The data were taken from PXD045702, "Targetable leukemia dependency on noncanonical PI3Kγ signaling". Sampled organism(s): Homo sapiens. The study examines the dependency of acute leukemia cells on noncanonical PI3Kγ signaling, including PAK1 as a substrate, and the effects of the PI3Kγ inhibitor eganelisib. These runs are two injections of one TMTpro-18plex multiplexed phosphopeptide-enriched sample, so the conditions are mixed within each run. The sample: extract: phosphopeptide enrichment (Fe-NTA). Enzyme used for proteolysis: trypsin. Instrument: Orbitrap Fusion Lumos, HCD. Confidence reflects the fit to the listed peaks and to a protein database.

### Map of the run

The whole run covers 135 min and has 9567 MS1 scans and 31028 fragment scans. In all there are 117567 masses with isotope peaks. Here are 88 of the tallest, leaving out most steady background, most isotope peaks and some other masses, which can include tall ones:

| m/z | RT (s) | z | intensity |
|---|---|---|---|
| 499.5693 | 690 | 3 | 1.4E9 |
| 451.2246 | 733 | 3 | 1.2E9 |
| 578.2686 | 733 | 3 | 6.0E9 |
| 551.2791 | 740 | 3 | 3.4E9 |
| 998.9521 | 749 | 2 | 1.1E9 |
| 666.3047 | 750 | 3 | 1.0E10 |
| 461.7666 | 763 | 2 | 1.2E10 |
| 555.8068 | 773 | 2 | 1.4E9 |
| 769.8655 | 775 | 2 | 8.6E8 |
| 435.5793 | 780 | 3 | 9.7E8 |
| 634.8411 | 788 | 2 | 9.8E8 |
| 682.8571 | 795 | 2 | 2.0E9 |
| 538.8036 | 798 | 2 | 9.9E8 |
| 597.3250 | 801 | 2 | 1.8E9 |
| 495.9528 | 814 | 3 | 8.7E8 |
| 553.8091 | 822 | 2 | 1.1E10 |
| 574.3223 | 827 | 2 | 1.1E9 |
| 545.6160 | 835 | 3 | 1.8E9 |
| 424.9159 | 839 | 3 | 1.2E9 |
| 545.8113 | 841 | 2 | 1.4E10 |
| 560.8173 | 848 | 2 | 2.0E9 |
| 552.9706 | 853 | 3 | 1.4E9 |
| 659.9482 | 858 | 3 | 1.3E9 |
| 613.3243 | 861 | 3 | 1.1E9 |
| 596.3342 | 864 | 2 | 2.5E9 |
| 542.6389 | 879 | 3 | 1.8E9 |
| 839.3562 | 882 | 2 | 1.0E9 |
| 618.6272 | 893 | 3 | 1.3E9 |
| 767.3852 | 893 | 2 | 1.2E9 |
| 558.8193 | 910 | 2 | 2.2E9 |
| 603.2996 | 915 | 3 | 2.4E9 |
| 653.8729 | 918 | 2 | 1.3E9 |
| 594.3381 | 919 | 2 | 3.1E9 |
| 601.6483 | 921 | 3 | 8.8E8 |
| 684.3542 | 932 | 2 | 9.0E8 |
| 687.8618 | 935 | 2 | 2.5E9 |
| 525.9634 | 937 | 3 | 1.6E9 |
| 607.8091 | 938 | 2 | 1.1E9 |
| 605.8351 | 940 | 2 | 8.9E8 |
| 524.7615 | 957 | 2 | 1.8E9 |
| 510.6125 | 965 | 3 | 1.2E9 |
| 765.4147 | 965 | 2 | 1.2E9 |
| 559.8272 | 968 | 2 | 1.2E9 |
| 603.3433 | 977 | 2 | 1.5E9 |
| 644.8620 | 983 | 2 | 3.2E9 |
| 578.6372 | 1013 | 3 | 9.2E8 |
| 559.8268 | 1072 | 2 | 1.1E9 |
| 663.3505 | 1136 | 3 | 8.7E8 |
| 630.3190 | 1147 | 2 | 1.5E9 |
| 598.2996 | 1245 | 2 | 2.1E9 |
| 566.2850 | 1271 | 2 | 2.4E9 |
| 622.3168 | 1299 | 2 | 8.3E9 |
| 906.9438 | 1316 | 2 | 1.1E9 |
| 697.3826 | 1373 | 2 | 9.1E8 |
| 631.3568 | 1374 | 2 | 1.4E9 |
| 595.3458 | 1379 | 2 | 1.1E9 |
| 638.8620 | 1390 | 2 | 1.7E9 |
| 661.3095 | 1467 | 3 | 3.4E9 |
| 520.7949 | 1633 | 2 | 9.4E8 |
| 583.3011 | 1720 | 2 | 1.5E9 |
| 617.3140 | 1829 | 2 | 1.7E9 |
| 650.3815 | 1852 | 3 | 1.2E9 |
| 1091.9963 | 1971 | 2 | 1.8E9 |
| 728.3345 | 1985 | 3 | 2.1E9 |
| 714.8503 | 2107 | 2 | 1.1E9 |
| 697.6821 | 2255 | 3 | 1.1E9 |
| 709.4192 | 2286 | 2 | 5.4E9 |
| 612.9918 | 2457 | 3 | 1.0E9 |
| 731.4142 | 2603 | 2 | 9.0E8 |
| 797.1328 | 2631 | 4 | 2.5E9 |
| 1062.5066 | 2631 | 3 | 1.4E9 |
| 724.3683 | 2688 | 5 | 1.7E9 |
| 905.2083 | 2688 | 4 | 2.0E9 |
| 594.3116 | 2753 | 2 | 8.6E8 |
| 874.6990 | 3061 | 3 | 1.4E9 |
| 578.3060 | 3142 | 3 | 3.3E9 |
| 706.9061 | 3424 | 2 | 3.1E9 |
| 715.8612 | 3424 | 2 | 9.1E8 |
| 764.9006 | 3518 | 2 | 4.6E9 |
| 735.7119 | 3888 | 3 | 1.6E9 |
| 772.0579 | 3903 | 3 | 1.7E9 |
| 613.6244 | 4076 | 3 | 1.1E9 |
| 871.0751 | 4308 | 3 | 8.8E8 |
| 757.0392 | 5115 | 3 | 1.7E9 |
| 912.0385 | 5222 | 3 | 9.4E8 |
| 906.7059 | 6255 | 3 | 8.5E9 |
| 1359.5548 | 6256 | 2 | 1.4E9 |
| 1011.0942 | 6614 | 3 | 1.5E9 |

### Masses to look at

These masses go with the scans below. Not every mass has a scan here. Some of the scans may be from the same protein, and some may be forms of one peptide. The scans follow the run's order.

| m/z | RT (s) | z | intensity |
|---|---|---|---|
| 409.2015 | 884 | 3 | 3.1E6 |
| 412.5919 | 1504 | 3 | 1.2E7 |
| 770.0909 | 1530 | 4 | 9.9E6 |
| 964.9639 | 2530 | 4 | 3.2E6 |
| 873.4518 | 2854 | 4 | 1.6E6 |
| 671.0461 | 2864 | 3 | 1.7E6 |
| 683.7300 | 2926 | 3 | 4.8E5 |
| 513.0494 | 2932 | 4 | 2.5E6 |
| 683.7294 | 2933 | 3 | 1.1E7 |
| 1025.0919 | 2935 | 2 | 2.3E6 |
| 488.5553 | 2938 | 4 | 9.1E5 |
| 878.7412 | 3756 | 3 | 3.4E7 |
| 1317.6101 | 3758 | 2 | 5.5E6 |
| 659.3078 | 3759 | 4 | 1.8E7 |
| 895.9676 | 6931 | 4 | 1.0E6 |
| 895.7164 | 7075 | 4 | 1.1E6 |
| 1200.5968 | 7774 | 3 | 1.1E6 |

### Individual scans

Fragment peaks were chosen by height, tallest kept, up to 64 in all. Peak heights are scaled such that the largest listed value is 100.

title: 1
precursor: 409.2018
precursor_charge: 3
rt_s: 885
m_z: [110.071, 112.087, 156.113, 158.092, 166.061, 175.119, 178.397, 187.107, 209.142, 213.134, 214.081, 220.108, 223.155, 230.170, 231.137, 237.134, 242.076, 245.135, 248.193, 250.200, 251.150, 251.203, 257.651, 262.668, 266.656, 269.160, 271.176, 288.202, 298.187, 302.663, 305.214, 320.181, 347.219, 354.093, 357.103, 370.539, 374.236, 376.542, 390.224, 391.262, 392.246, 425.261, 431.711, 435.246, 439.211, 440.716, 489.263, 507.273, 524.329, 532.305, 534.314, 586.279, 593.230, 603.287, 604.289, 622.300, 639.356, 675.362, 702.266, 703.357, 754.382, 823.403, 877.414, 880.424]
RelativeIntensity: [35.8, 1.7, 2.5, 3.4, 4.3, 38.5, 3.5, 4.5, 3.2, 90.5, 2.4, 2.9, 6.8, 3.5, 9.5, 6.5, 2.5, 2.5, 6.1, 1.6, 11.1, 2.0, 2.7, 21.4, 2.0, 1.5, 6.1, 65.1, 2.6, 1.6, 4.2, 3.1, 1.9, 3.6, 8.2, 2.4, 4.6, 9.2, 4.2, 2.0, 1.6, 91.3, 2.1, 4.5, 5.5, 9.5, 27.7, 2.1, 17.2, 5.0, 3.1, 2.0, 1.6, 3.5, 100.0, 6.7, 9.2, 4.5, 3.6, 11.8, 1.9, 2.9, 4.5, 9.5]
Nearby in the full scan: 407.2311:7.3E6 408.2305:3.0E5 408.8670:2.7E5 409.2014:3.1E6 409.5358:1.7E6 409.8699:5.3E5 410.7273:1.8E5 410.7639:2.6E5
Rank 1: [TMTpro]-S[Phospho]DDVHLR
Conf.: 0.99
Source protein: Lysine-specific demethylase 2B (KDM2B, Q8NHM5)
Fragment assignments: immonium H 110.071; immonium R-NH3 112.087; y_1-NH3 158.092; y_1 175.119; internal VH-CO 209.142; y_3^2+ 213.134; internal HL-CO 223.155; internal VH 237.134; internal HL 251.150; y_4^2+ 262.668; y_2-NH3 271.176; y_2 288.202; intact tag 305.214; y_5^2+ 320.181; p-H3PO4^3+ 376.542; y_3 425.261; b_2-H3PO4 489.263; y_4 524.329; b_3-H3PO4 604.289; y_5 639.356; b_3 702.266; b_4-H3PO4 703.357; y_6 754.382

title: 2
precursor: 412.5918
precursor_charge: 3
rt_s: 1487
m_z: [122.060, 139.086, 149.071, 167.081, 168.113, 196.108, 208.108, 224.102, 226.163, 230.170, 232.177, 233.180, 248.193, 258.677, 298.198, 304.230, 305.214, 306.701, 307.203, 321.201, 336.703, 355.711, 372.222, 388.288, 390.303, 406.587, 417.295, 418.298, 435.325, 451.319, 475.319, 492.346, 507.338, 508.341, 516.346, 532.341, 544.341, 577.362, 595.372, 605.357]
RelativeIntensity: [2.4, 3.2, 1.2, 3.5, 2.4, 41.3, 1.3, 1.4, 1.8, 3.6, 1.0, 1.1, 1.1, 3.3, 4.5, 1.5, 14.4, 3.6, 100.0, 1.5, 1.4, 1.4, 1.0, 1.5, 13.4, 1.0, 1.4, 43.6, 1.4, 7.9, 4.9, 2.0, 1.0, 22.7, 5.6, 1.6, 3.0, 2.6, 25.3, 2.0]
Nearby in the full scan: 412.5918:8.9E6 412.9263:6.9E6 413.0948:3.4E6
Rank 1: unassigned

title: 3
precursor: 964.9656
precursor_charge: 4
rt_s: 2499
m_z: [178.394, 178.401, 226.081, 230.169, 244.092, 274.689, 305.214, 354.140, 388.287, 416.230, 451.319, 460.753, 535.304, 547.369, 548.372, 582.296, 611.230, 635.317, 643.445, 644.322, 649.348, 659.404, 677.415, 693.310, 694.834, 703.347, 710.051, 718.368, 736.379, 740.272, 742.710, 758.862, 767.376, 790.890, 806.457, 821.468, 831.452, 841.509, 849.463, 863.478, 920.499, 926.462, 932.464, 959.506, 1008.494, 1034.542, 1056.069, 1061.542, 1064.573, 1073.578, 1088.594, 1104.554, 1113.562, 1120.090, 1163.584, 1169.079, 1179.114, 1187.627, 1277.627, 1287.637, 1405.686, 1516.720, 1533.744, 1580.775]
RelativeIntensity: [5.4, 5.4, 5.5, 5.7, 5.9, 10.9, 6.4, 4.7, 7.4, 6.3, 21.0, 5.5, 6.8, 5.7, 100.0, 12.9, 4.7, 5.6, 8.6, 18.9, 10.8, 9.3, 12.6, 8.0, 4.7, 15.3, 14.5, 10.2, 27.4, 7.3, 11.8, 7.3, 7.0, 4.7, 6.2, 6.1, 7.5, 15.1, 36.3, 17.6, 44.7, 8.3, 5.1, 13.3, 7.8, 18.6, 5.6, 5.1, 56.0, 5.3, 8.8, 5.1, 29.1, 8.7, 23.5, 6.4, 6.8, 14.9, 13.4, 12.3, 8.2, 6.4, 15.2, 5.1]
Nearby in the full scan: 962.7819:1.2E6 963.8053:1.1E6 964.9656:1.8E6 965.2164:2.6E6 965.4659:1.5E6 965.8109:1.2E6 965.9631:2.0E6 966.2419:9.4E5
Rank 1: [TMTpro]-TENSLANENQQPIK[TMTpro]S[Phospho]EPES[Phospho]EGEEPK[TMTpro]
Conf.: 0.99
Source protein: Lysine-specific demethylase 2B (KDM2B, Q8NHM5)
Fragment assignments: internal EN-H2O 226.081; internal EN 244.092; y_2^2+ 274.689; intact tag 305.214; y_1 451.319; b_2 535.304; y_2 548.372; internal PIK[TMTpro] 643.445; y_9-H3PO4^2+ 644.322; b_3 649.348; y_3-H2O 659.404; y_3 677.415; y_9^2+ 693.310; b_4-H2O 718.368; b_4 736.379; y_4 806.457; a_5 821.468; b_5-H2O 831.452; b_5 849.463; y_5 863.478; b_6 920.499; y_12-H3PO4^2+ 1008.494; b_7 1034.542; y_7-H3PO4 1061.542; b_14^2+ 1088.594; y_14-H3PO4^2+ 1113.562; b_8 1163.584; b_16-H3PO4^2+ 1187.627; b_9 1277.627; y_9-H3PO4 1287.637; b_10 1405.686; b_11-NH3 1516.720; b_11 1533.744

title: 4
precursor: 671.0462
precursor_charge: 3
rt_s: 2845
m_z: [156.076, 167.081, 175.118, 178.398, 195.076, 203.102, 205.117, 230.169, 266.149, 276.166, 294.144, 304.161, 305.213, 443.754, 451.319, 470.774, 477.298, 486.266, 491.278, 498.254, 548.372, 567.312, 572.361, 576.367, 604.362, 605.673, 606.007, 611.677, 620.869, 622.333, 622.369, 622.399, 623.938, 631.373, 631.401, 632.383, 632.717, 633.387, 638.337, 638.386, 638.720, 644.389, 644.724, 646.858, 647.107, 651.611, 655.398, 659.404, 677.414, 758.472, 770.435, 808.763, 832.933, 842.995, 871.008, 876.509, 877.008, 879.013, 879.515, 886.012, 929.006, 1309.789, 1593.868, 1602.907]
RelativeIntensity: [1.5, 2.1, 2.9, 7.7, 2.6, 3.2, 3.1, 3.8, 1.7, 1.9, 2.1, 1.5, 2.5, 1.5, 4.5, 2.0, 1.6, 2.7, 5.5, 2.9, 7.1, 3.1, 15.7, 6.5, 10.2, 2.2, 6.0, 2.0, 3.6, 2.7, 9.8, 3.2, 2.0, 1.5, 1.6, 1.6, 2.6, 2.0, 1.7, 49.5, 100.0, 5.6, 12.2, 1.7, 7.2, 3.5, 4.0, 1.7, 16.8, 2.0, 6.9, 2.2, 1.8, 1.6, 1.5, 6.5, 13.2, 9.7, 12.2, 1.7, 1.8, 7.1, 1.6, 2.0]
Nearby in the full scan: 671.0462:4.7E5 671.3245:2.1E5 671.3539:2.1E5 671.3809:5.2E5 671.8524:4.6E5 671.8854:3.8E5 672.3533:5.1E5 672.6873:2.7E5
Rank 1: [TMTpro]-GEIPS[Phospho]PQLTRPK[TMTpro]
Conf.: 0.90
Source protein: Isoform 6 of Ankyrin repeat and KH domain-containing protein 1 (ANKHD1, Q8IWZ3-6)
Fragment assignments: intact tag 305.213; y_1 451.319; b_2 491.278; y_2 548.372; y_7^2+ 572.361; a_3 576.367; b_3 604.362; p-H3PO4^3+ 638.386; p-H3PO4^3+ isotope 638.720; y_8-H2O^2+ 646.858; y_9-H3PO4^2+ 655.398; b_5-H3PO4 770.435; y_9-H3PO4 1309.789

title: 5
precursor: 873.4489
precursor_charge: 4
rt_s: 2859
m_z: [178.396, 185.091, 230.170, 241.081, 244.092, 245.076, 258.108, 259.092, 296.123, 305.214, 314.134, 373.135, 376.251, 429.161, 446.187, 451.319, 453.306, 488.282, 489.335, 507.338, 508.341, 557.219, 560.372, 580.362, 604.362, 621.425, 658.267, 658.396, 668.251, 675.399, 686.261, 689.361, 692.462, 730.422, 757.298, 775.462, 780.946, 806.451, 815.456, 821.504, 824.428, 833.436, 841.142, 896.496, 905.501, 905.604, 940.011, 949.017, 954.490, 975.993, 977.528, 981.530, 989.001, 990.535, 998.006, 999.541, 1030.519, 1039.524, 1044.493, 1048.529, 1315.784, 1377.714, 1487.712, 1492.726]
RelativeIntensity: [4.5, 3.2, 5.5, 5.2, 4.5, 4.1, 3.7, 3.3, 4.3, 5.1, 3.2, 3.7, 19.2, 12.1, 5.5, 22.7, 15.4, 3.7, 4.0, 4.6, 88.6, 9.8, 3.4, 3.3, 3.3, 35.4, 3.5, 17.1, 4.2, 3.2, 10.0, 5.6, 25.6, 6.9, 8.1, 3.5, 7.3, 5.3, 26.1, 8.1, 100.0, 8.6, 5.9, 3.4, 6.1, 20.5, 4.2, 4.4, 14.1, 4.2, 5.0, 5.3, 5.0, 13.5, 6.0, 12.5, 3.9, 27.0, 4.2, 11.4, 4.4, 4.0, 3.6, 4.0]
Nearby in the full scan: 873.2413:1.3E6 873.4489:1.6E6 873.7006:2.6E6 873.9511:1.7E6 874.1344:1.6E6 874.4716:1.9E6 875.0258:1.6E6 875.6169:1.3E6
Rank 1: [TMTpro]-APK[TMTpro]PPTDGSTS[Phospho]PTSTPSEDQEALGK[TMTpro]
Conf.: 0.90
Source protein: Lysine-specific demethylase 2B (KDM2B, Q8NHM5)
Fragment assignments: internal PS 185.091; internal DQ 244.092; internal ED 245.076; internal QE 258.108; internal PTD-H2O 296.123; intact tag 305.214; internal PTD 314.134; internal EDQ 373.135; b_1 376.251; internal PSED 429.161; y_1 451.319; b_3^2+ 453.306; y_2 508.341; internal PSEDQ 557.219; y_3 621.425; b_7^2+ 658.396; internal PSEDQE 686.261; y_10^2+ 689.361; y_4 692.462; b_9^2+ 730.422; b_10^2+ 780.946; b_11-H3PO4^2+ 815.456; y_5 821.504; b_3 905.604; b_13-H2O^2+ 954.490; b_14-H2O^2+ 998.006; b_15-H2O^2+ 1048.529; b_7 1315.784; y_10 1377.714

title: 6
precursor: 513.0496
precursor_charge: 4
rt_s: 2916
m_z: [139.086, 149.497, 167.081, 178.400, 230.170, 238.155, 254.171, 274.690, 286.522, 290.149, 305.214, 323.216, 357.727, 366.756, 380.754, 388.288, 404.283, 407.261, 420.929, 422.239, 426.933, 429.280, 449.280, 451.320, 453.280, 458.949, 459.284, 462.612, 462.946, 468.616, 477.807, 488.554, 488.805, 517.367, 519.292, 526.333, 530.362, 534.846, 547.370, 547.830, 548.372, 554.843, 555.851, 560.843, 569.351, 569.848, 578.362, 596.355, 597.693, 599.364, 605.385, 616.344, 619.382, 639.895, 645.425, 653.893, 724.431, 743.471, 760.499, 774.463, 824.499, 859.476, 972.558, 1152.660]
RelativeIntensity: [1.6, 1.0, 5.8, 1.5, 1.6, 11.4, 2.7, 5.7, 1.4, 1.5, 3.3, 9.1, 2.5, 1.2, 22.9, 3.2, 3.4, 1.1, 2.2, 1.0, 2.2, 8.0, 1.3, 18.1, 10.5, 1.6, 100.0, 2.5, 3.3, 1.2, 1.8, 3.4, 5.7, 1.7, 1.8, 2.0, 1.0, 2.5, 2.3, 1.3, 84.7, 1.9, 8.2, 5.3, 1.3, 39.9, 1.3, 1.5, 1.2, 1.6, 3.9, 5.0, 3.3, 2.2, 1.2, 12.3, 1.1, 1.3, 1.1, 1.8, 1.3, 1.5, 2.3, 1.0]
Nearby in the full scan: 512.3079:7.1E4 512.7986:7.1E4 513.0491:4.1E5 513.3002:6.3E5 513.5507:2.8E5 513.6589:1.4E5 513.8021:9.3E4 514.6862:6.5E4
Rank 1: [TMTpro]-VISRPPPSVS[Phospho]PPK[TMTpro]
Conf.: 0.99
Source protein: Lysine-specific demethylase 2B (KDM2B, Q8NHM5)
Fragment assignments: y_2^2+ 274.690; intact tag 305.214; y_3^2+ 323.216; y_4-H3PO4^2+ 357.727; b_4^2+ 380.754; b_1 404.283; y_5-H3PO4^2+ 407.261; b_5^2+ 429.280; y_1 451.320; b_6^2+ 477.807; p-H3PO4^4+ 488.554; p-H3PO4^4+ isotope 488.805; b_2 517.367; b_7^2+ 526.333; y_2-H2O 530.362; y_8-H3PO4^2+ 547.830; y_2 548.372; b_8-H2O^2+ 560.843; b_8^2+ 569.848; y_9-H3PO4^2+ 596.355; b_9^2+ 619.382; y_3 645.425; b_10-H3PO4^2+ 653.893; b_4-NH3 743.471; b_4 760.499; y_12-H3PO4^2+ 774.463

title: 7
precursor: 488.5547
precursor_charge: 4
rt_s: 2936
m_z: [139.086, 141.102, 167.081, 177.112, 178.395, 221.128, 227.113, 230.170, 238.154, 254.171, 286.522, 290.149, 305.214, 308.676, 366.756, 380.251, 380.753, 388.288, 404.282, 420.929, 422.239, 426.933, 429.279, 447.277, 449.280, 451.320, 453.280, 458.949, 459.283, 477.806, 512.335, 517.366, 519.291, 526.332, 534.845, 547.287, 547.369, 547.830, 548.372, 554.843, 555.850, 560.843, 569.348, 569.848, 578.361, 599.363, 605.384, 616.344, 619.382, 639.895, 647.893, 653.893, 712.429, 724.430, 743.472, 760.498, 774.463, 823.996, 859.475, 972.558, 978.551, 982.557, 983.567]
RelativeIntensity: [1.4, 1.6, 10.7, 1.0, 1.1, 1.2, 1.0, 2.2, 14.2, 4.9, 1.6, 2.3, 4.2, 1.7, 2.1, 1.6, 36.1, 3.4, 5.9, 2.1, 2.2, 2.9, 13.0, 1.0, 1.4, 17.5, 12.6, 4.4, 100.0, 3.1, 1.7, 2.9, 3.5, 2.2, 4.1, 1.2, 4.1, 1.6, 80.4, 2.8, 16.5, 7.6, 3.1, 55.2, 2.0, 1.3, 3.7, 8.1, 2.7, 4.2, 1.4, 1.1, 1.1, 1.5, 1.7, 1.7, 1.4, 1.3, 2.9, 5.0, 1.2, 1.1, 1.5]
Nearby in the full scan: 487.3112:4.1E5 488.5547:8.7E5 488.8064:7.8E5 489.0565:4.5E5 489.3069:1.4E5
Relative to scan 6, this peptide measures about 97.98 Da lighter. The peaks in common include that scan's b_4^2+, b_5^2+, b_6^2+, b_7^2+, b_8^2+, b_9^2+, y_1 and y_2.
Rank 1: [TMTpro]-VISRPPPSVS[Dehydrated]PPK[TMTpro]
Conf.: 0.80
Alternative assignments: [TMTpro]-VISRPPPS[Dehydrated]VSPPK[TMTpro] (0.10)
The fragments leave the site open.
Source protein: Lysine-specific demethylase 2B (KDM2B, Q8NHM5)
Fragment assignments (best match): internal S[Dehydrated]P-CO 139.086; internal S[Dehydrated]P 167.081; intact tag 305.214; b_4^2+ 380.753; b_1 404.282; b_5^2+ 429.279; y_1 451.320; b_6^2+ 477.806; b_2 517.366; b_7^2+ 526.332; internal PPPSVS[Dehydrated] 547.287; y_8^2+ 547.830; y_2 548.372; b_8-H2O^2+ 560.843; b_8^2+ 569.848; b_9^2+ 619.382; b_10^2+ 653.893; b_4-NH3 743.472; b_4 760.498; y_12^2+ 774.463

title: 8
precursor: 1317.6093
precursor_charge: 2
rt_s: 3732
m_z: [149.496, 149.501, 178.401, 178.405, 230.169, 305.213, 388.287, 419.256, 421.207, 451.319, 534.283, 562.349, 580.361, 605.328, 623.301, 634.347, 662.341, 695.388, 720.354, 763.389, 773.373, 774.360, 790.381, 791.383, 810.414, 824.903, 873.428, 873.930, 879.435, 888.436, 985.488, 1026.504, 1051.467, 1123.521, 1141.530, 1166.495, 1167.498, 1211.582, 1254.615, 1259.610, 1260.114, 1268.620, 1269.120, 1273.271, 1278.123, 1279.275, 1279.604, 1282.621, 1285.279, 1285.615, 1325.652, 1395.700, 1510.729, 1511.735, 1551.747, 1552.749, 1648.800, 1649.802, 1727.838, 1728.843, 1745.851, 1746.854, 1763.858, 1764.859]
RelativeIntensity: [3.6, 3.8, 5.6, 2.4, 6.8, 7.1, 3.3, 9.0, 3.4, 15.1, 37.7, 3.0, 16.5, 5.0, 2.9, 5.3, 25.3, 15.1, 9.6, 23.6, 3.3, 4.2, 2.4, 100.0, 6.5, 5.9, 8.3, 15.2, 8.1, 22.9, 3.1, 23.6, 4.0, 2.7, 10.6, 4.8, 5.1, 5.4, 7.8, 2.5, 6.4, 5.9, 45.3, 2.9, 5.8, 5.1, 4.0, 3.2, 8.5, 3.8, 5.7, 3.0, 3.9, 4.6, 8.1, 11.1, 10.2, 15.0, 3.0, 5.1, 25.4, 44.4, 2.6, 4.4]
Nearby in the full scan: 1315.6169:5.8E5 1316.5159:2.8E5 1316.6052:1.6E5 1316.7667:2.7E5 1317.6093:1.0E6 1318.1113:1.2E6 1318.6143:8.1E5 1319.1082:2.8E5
Rank 1: [TMTpro]-NDQEPPPEALDFS[Phospho]DDEK[TMTpro]
Conf.: 0.99
Source protein: H/ACA ribonucleoprotein complex non-core subunit NAF1 (NAF1, Q96HR8)
Fragment assignments: intact tag 305.213; b_1 419.256; internal EPPP 421.207; y_1 451.319; b_2 534.283; y_2-H2O 562.349; y_2 580.361; internal PPPEAL 605.328; internal PPEALD 623.301; a_3 634.347; b_3 662.341; y_3 695.388; a_4 763.389; b_4-H2O 773.373; b_4-NH3 774.360; b_4 791.383; y_4 810.414; y_12-H3PO4^2+ 824.903; y_13-H3PO4^2+ 873.428; y_13-H3PO4^2+ isotope 873.930; y_5-H3PO4 879.435; b_5 888.436; b_6 985.488; y_6-H3PO4 1026.504; y_7-H3PO4 1141.530; b_8 1211.582; y_8-H3PO4 1254.615; p-H3PO4^2+ 1268.620; b_9 1282.621; y_9-H3PO4 1325.652; b_10 1395.700; b_11 1510.729; b_11 isotope 1511.735; y_11-H3PO4 1551.747; y_11-H3PO4 isotope 1552.749; y_12-H3PO4 1648.800; y_12-H3PO4 isotope 1649.802; y_13-H3PO4 1745.851; y_13-H3PO4 isotope 1746.854

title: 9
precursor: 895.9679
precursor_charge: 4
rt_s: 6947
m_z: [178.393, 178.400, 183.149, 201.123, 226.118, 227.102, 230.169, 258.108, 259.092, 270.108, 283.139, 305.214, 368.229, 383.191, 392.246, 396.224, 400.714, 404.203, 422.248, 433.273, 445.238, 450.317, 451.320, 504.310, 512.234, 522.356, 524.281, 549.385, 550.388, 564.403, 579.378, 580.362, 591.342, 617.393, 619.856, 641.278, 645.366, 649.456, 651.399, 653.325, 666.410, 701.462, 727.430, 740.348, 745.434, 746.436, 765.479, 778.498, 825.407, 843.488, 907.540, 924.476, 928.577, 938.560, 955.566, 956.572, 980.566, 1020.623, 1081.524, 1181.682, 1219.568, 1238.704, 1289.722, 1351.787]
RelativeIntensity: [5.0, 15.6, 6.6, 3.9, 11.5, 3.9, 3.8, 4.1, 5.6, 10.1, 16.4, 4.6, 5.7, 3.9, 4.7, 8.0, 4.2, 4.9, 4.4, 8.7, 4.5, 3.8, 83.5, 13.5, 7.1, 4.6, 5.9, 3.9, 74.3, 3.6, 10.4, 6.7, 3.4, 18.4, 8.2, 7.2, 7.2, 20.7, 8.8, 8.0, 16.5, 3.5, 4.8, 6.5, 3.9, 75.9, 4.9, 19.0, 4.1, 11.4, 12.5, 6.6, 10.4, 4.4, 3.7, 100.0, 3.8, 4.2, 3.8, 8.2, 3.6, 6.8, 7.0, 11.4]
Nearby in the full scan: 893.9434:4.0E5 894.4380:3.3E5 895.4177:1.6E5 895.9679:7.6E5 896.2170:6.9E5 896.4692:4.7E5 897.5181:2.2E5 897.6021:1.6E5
Rank 1: [TMTpro]-QALEPLPQGIQESLNNSS[Phospho]PGDLEEVVK[TMTpro] at M+1
Conf.: 0.65
Alternative assignments: [TMTpro]-QALEPLPQGIQES[Phospho]LNNSSPGDLEEVVK[TMTpro] at M+1 (0.15); [TMTpro]-QALEPLPQGIQESLNNS[Phospho]SPGDLEEVVK[TMTpro] at M+1 (0.15)
The fragments leave the site open.
Source protein: YY1-associated protein 1 (YY1AP1, Q9H869)
Fragment assignments (best match): internal SL 201.123; internal PQ 226.118; internal EP 227.102; internal QE 258.108; internal EE 259.092; internal PGD 270.108; internal PQG 283.139; intact tag 305.214; internal PGDL 383.191; internal LPQG 396.224; b_1 433.273; y_1 451.320; b_2 504.310; internal PGDLE 512.234; internal PQGIQ 524.281; y_2 550.388; b_3 617.393; internal PGDLEE 641.278; y_9^2+ 645.366; y_3 649.456; internal PQGIQE 653.325; b_4 746.436; y_4 778.498; b_5 843.488; y_5 907.540; a_6 928.577; b_6-H2O 938.560; b_6 956.572; y_6 1020.623; b_8 1181.682; b_9 1238.704; y_9 1289.722; b_10 1351.787

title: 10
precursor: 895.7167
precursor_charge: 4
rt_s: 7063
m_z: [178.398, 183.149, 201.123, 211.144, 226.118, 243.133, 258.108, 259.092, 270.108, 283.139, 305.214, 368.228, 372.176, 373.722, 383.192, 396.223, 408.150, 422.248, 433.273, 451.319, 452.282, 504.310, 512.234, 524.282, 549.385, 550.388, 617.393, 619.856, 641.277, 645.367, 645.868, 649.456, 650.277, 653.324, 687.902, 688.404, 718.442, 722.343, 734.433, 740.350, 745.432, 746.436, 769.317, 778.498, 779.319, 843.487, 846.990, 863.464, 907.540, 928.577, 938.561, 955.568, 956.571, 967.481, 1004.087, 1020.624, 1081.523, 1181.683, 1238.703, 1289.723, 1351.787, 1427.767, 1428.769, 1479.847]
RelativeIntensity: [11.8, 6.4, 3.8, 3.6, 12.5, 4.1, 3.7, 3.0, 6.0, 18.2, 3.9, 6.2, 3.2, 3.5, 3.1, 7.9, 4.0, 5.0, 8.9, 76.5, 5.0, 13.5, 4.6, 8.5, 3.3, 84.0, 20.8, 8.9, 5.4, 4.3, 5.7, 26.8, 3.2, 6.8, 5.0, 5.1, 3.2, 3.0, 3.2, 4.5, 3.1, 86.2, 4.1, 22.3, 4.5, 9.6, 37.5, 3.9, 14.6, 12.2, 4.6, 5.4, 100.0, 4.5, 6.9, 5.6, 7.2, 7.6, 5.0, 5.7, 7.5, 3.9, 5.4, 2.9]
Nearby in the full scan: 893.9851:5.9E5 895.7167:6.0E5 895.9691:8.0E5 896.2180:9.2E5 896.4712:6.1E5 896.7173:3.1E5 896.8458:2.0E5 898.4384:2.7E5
Rank 1: [TMTpro]-QALEPLPQGIQESLNNSS[Phospho]PGDLEEVVK[TMTpro]
Conf.: 0.60
Alternative assignments: [TMTpro]-QALEPLPQGIQES[Phospho]LNNSSPGDLEEVVK[TMTpro] (0.20); [TMTpro]-QALEPLPQGIQESLNNS[Phospho]SPGDLEEVVK[TMTpro] (0.15)
The fragments leave the site open.
Source protein: YY1-associated protein 1 (YY1AP1, Q9H869)
Fragment assignments (best match): internal PL-CO 183.149; internal SL 201.123; internal PL 211.144; internal PQ 226.118; internal LE 243.133; internal QE 258.108; internal EE 259.092; internal PGD 270.108; internal PQG 283.139; intact tag 305.214; internal LEE 372.176; internal PGDL 383.192; internal LPQG 396.223; b_1 433.273; y_1 451.319; b_2 504.310; internal PGDLE 512.234; internal PQGIQ 524.282; y_2 550.388; b_3 617.393; internal PGDLEE 641.277; y_9^2+ 645.367; y_9^2+ isotope 645.868; y_3 649.456; internal PQGIQE 653.324; a_4 718.442; b_4 746.436; y_4 778.498; b_5 843.487; y_5 907.540; a_6 928.577; b_6-H2O 938.561; b_6 956.571; y_6 1020.624; b_8 1181.683; b_9 1238.703; y_9 1289.723; b_10 1351.787; b_11 1479.847

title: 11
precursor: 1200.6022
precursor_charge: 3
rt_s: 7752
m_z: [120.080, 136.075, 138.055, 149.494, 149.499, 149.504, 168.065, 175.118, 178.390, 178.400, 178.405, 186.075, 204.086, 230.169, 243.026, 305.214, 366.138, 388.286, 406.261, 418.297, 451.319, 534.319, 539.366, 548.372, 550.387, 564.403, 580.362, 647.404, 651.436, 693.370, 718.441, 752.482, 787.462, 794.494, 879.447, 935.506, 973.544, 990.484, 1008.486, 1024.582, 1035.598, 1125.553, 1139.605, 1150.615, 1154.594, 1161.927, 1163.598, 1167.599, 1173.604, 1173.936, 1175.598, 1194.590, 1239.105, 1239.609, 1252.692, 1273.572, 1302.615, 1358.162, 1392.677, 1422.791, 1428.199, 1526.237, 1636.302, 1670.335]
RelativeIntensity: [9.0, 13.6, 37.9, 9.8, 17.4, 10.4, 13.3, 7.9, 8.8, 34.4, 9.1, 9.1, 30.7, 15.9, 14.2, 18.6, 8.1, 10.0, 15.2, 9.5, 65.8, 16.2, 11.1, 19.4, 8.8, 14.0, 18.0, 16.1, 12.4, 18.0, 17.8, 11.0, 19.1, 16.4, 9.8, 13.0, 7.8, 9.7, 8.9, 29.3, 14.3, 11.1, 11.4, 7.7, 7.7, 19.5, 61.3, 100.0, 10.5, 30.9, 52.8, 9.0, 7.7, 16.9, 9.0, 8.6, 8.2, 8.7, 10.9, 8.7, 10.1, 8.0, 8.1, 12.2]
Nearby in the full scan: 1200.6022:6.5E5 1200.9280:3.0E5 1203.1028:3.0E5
Rank 1: unknown

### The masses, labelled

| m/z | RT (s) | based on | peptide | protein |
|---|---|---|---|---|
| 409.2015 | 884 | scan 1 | [TMTpro]-S[Phospho]DDVHLR | KDM2B |
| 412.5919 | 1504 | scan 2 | unlabelled | - |
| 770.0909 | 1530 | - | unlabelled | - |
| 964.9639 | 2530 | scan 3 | [TMTpro]-TENSLANENQQPIK[TMTpro]S[Phospho]EPES[Phospho]EGEEPK[TMTpro] | KDM2B |
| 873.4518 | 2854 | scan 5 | [TMTpro]-APK[TMTpro]PPTDGSTS[Phospho]PTSTPSEDQEALGK[TMTpro] | KDM2B |
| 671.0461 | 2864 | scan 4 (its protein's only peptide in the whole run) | [TMTpro]-GEIPS[Phospho]PQLTRPK[TMTpro] | ANKHD1 (rests on one peptide) |
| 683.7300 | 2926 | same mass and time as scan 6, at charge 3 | [TMTpro]-VISRPPPSVS[Phospho]PPK[TMTpro] | KDM2B |
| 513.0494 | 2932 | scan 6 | [TMTpro]-VISRPPPSVS[Phospho]PPK[TMTpro] | KDM2B |
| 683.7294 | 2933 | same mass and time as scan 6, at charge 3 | [TMTpro]-VISRPPPSVS[Phospho]PPK[TMTpro] | KDM2B |
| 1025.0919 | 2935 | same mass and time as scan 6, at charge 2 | [TMTpro]-VISRPPPSVS[Phospho]PPK[TMTpro] | KDM2B |
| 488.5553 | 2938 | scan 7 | [TMTpro]-VISRPPPSVS[Dehydrated]PPK[TMTpro] (site uncertain) | KDM2B |
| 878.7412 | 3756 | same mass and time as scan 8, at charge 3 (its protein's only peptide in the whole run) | [TMTpro]-NDQEPPPEALDFS[Phospho]DDEK[TMTpro] | NAF1 (rests on one peptide) |
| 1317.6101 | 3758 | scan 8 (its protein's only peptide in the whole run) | [TMTpro]-NDQEPPPEALDFS[Phospho]DDEK[TMTpro] | NAF1 (rests on one peptide) |
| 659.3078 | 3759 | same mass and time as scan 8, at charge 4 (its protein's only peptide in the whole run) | [TMTpro]-NDQEPPPEALDFS[Phospho]DDEK[TMTpro] | NAF1 (rests on one peptide) |
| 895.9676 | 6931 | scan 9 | [TMTpro]-QALEPLPQGIQESLNNSS[Phospho]PGDLEEVVK[TMTpro] at M+1 (site uncertain) | YY1AP1 |
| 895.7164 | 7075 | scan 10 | [TMTpro]-QALEPLPQGIQESLNNSS[Phospho]PGDLEEVVK[TMTpro] (site uncertain) | YY1AP1 |
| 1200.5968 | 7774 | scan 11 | unlabelled | - |

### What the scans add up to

- Scans 1, 3, 5, 6 and 7: 4 peptides of Lysine-specific demethylase 2B (KDM2B, Q8NHM5). These scans cover residues 435-459, 795-801, 961-985 and 1022-1034 of its 1336 residues.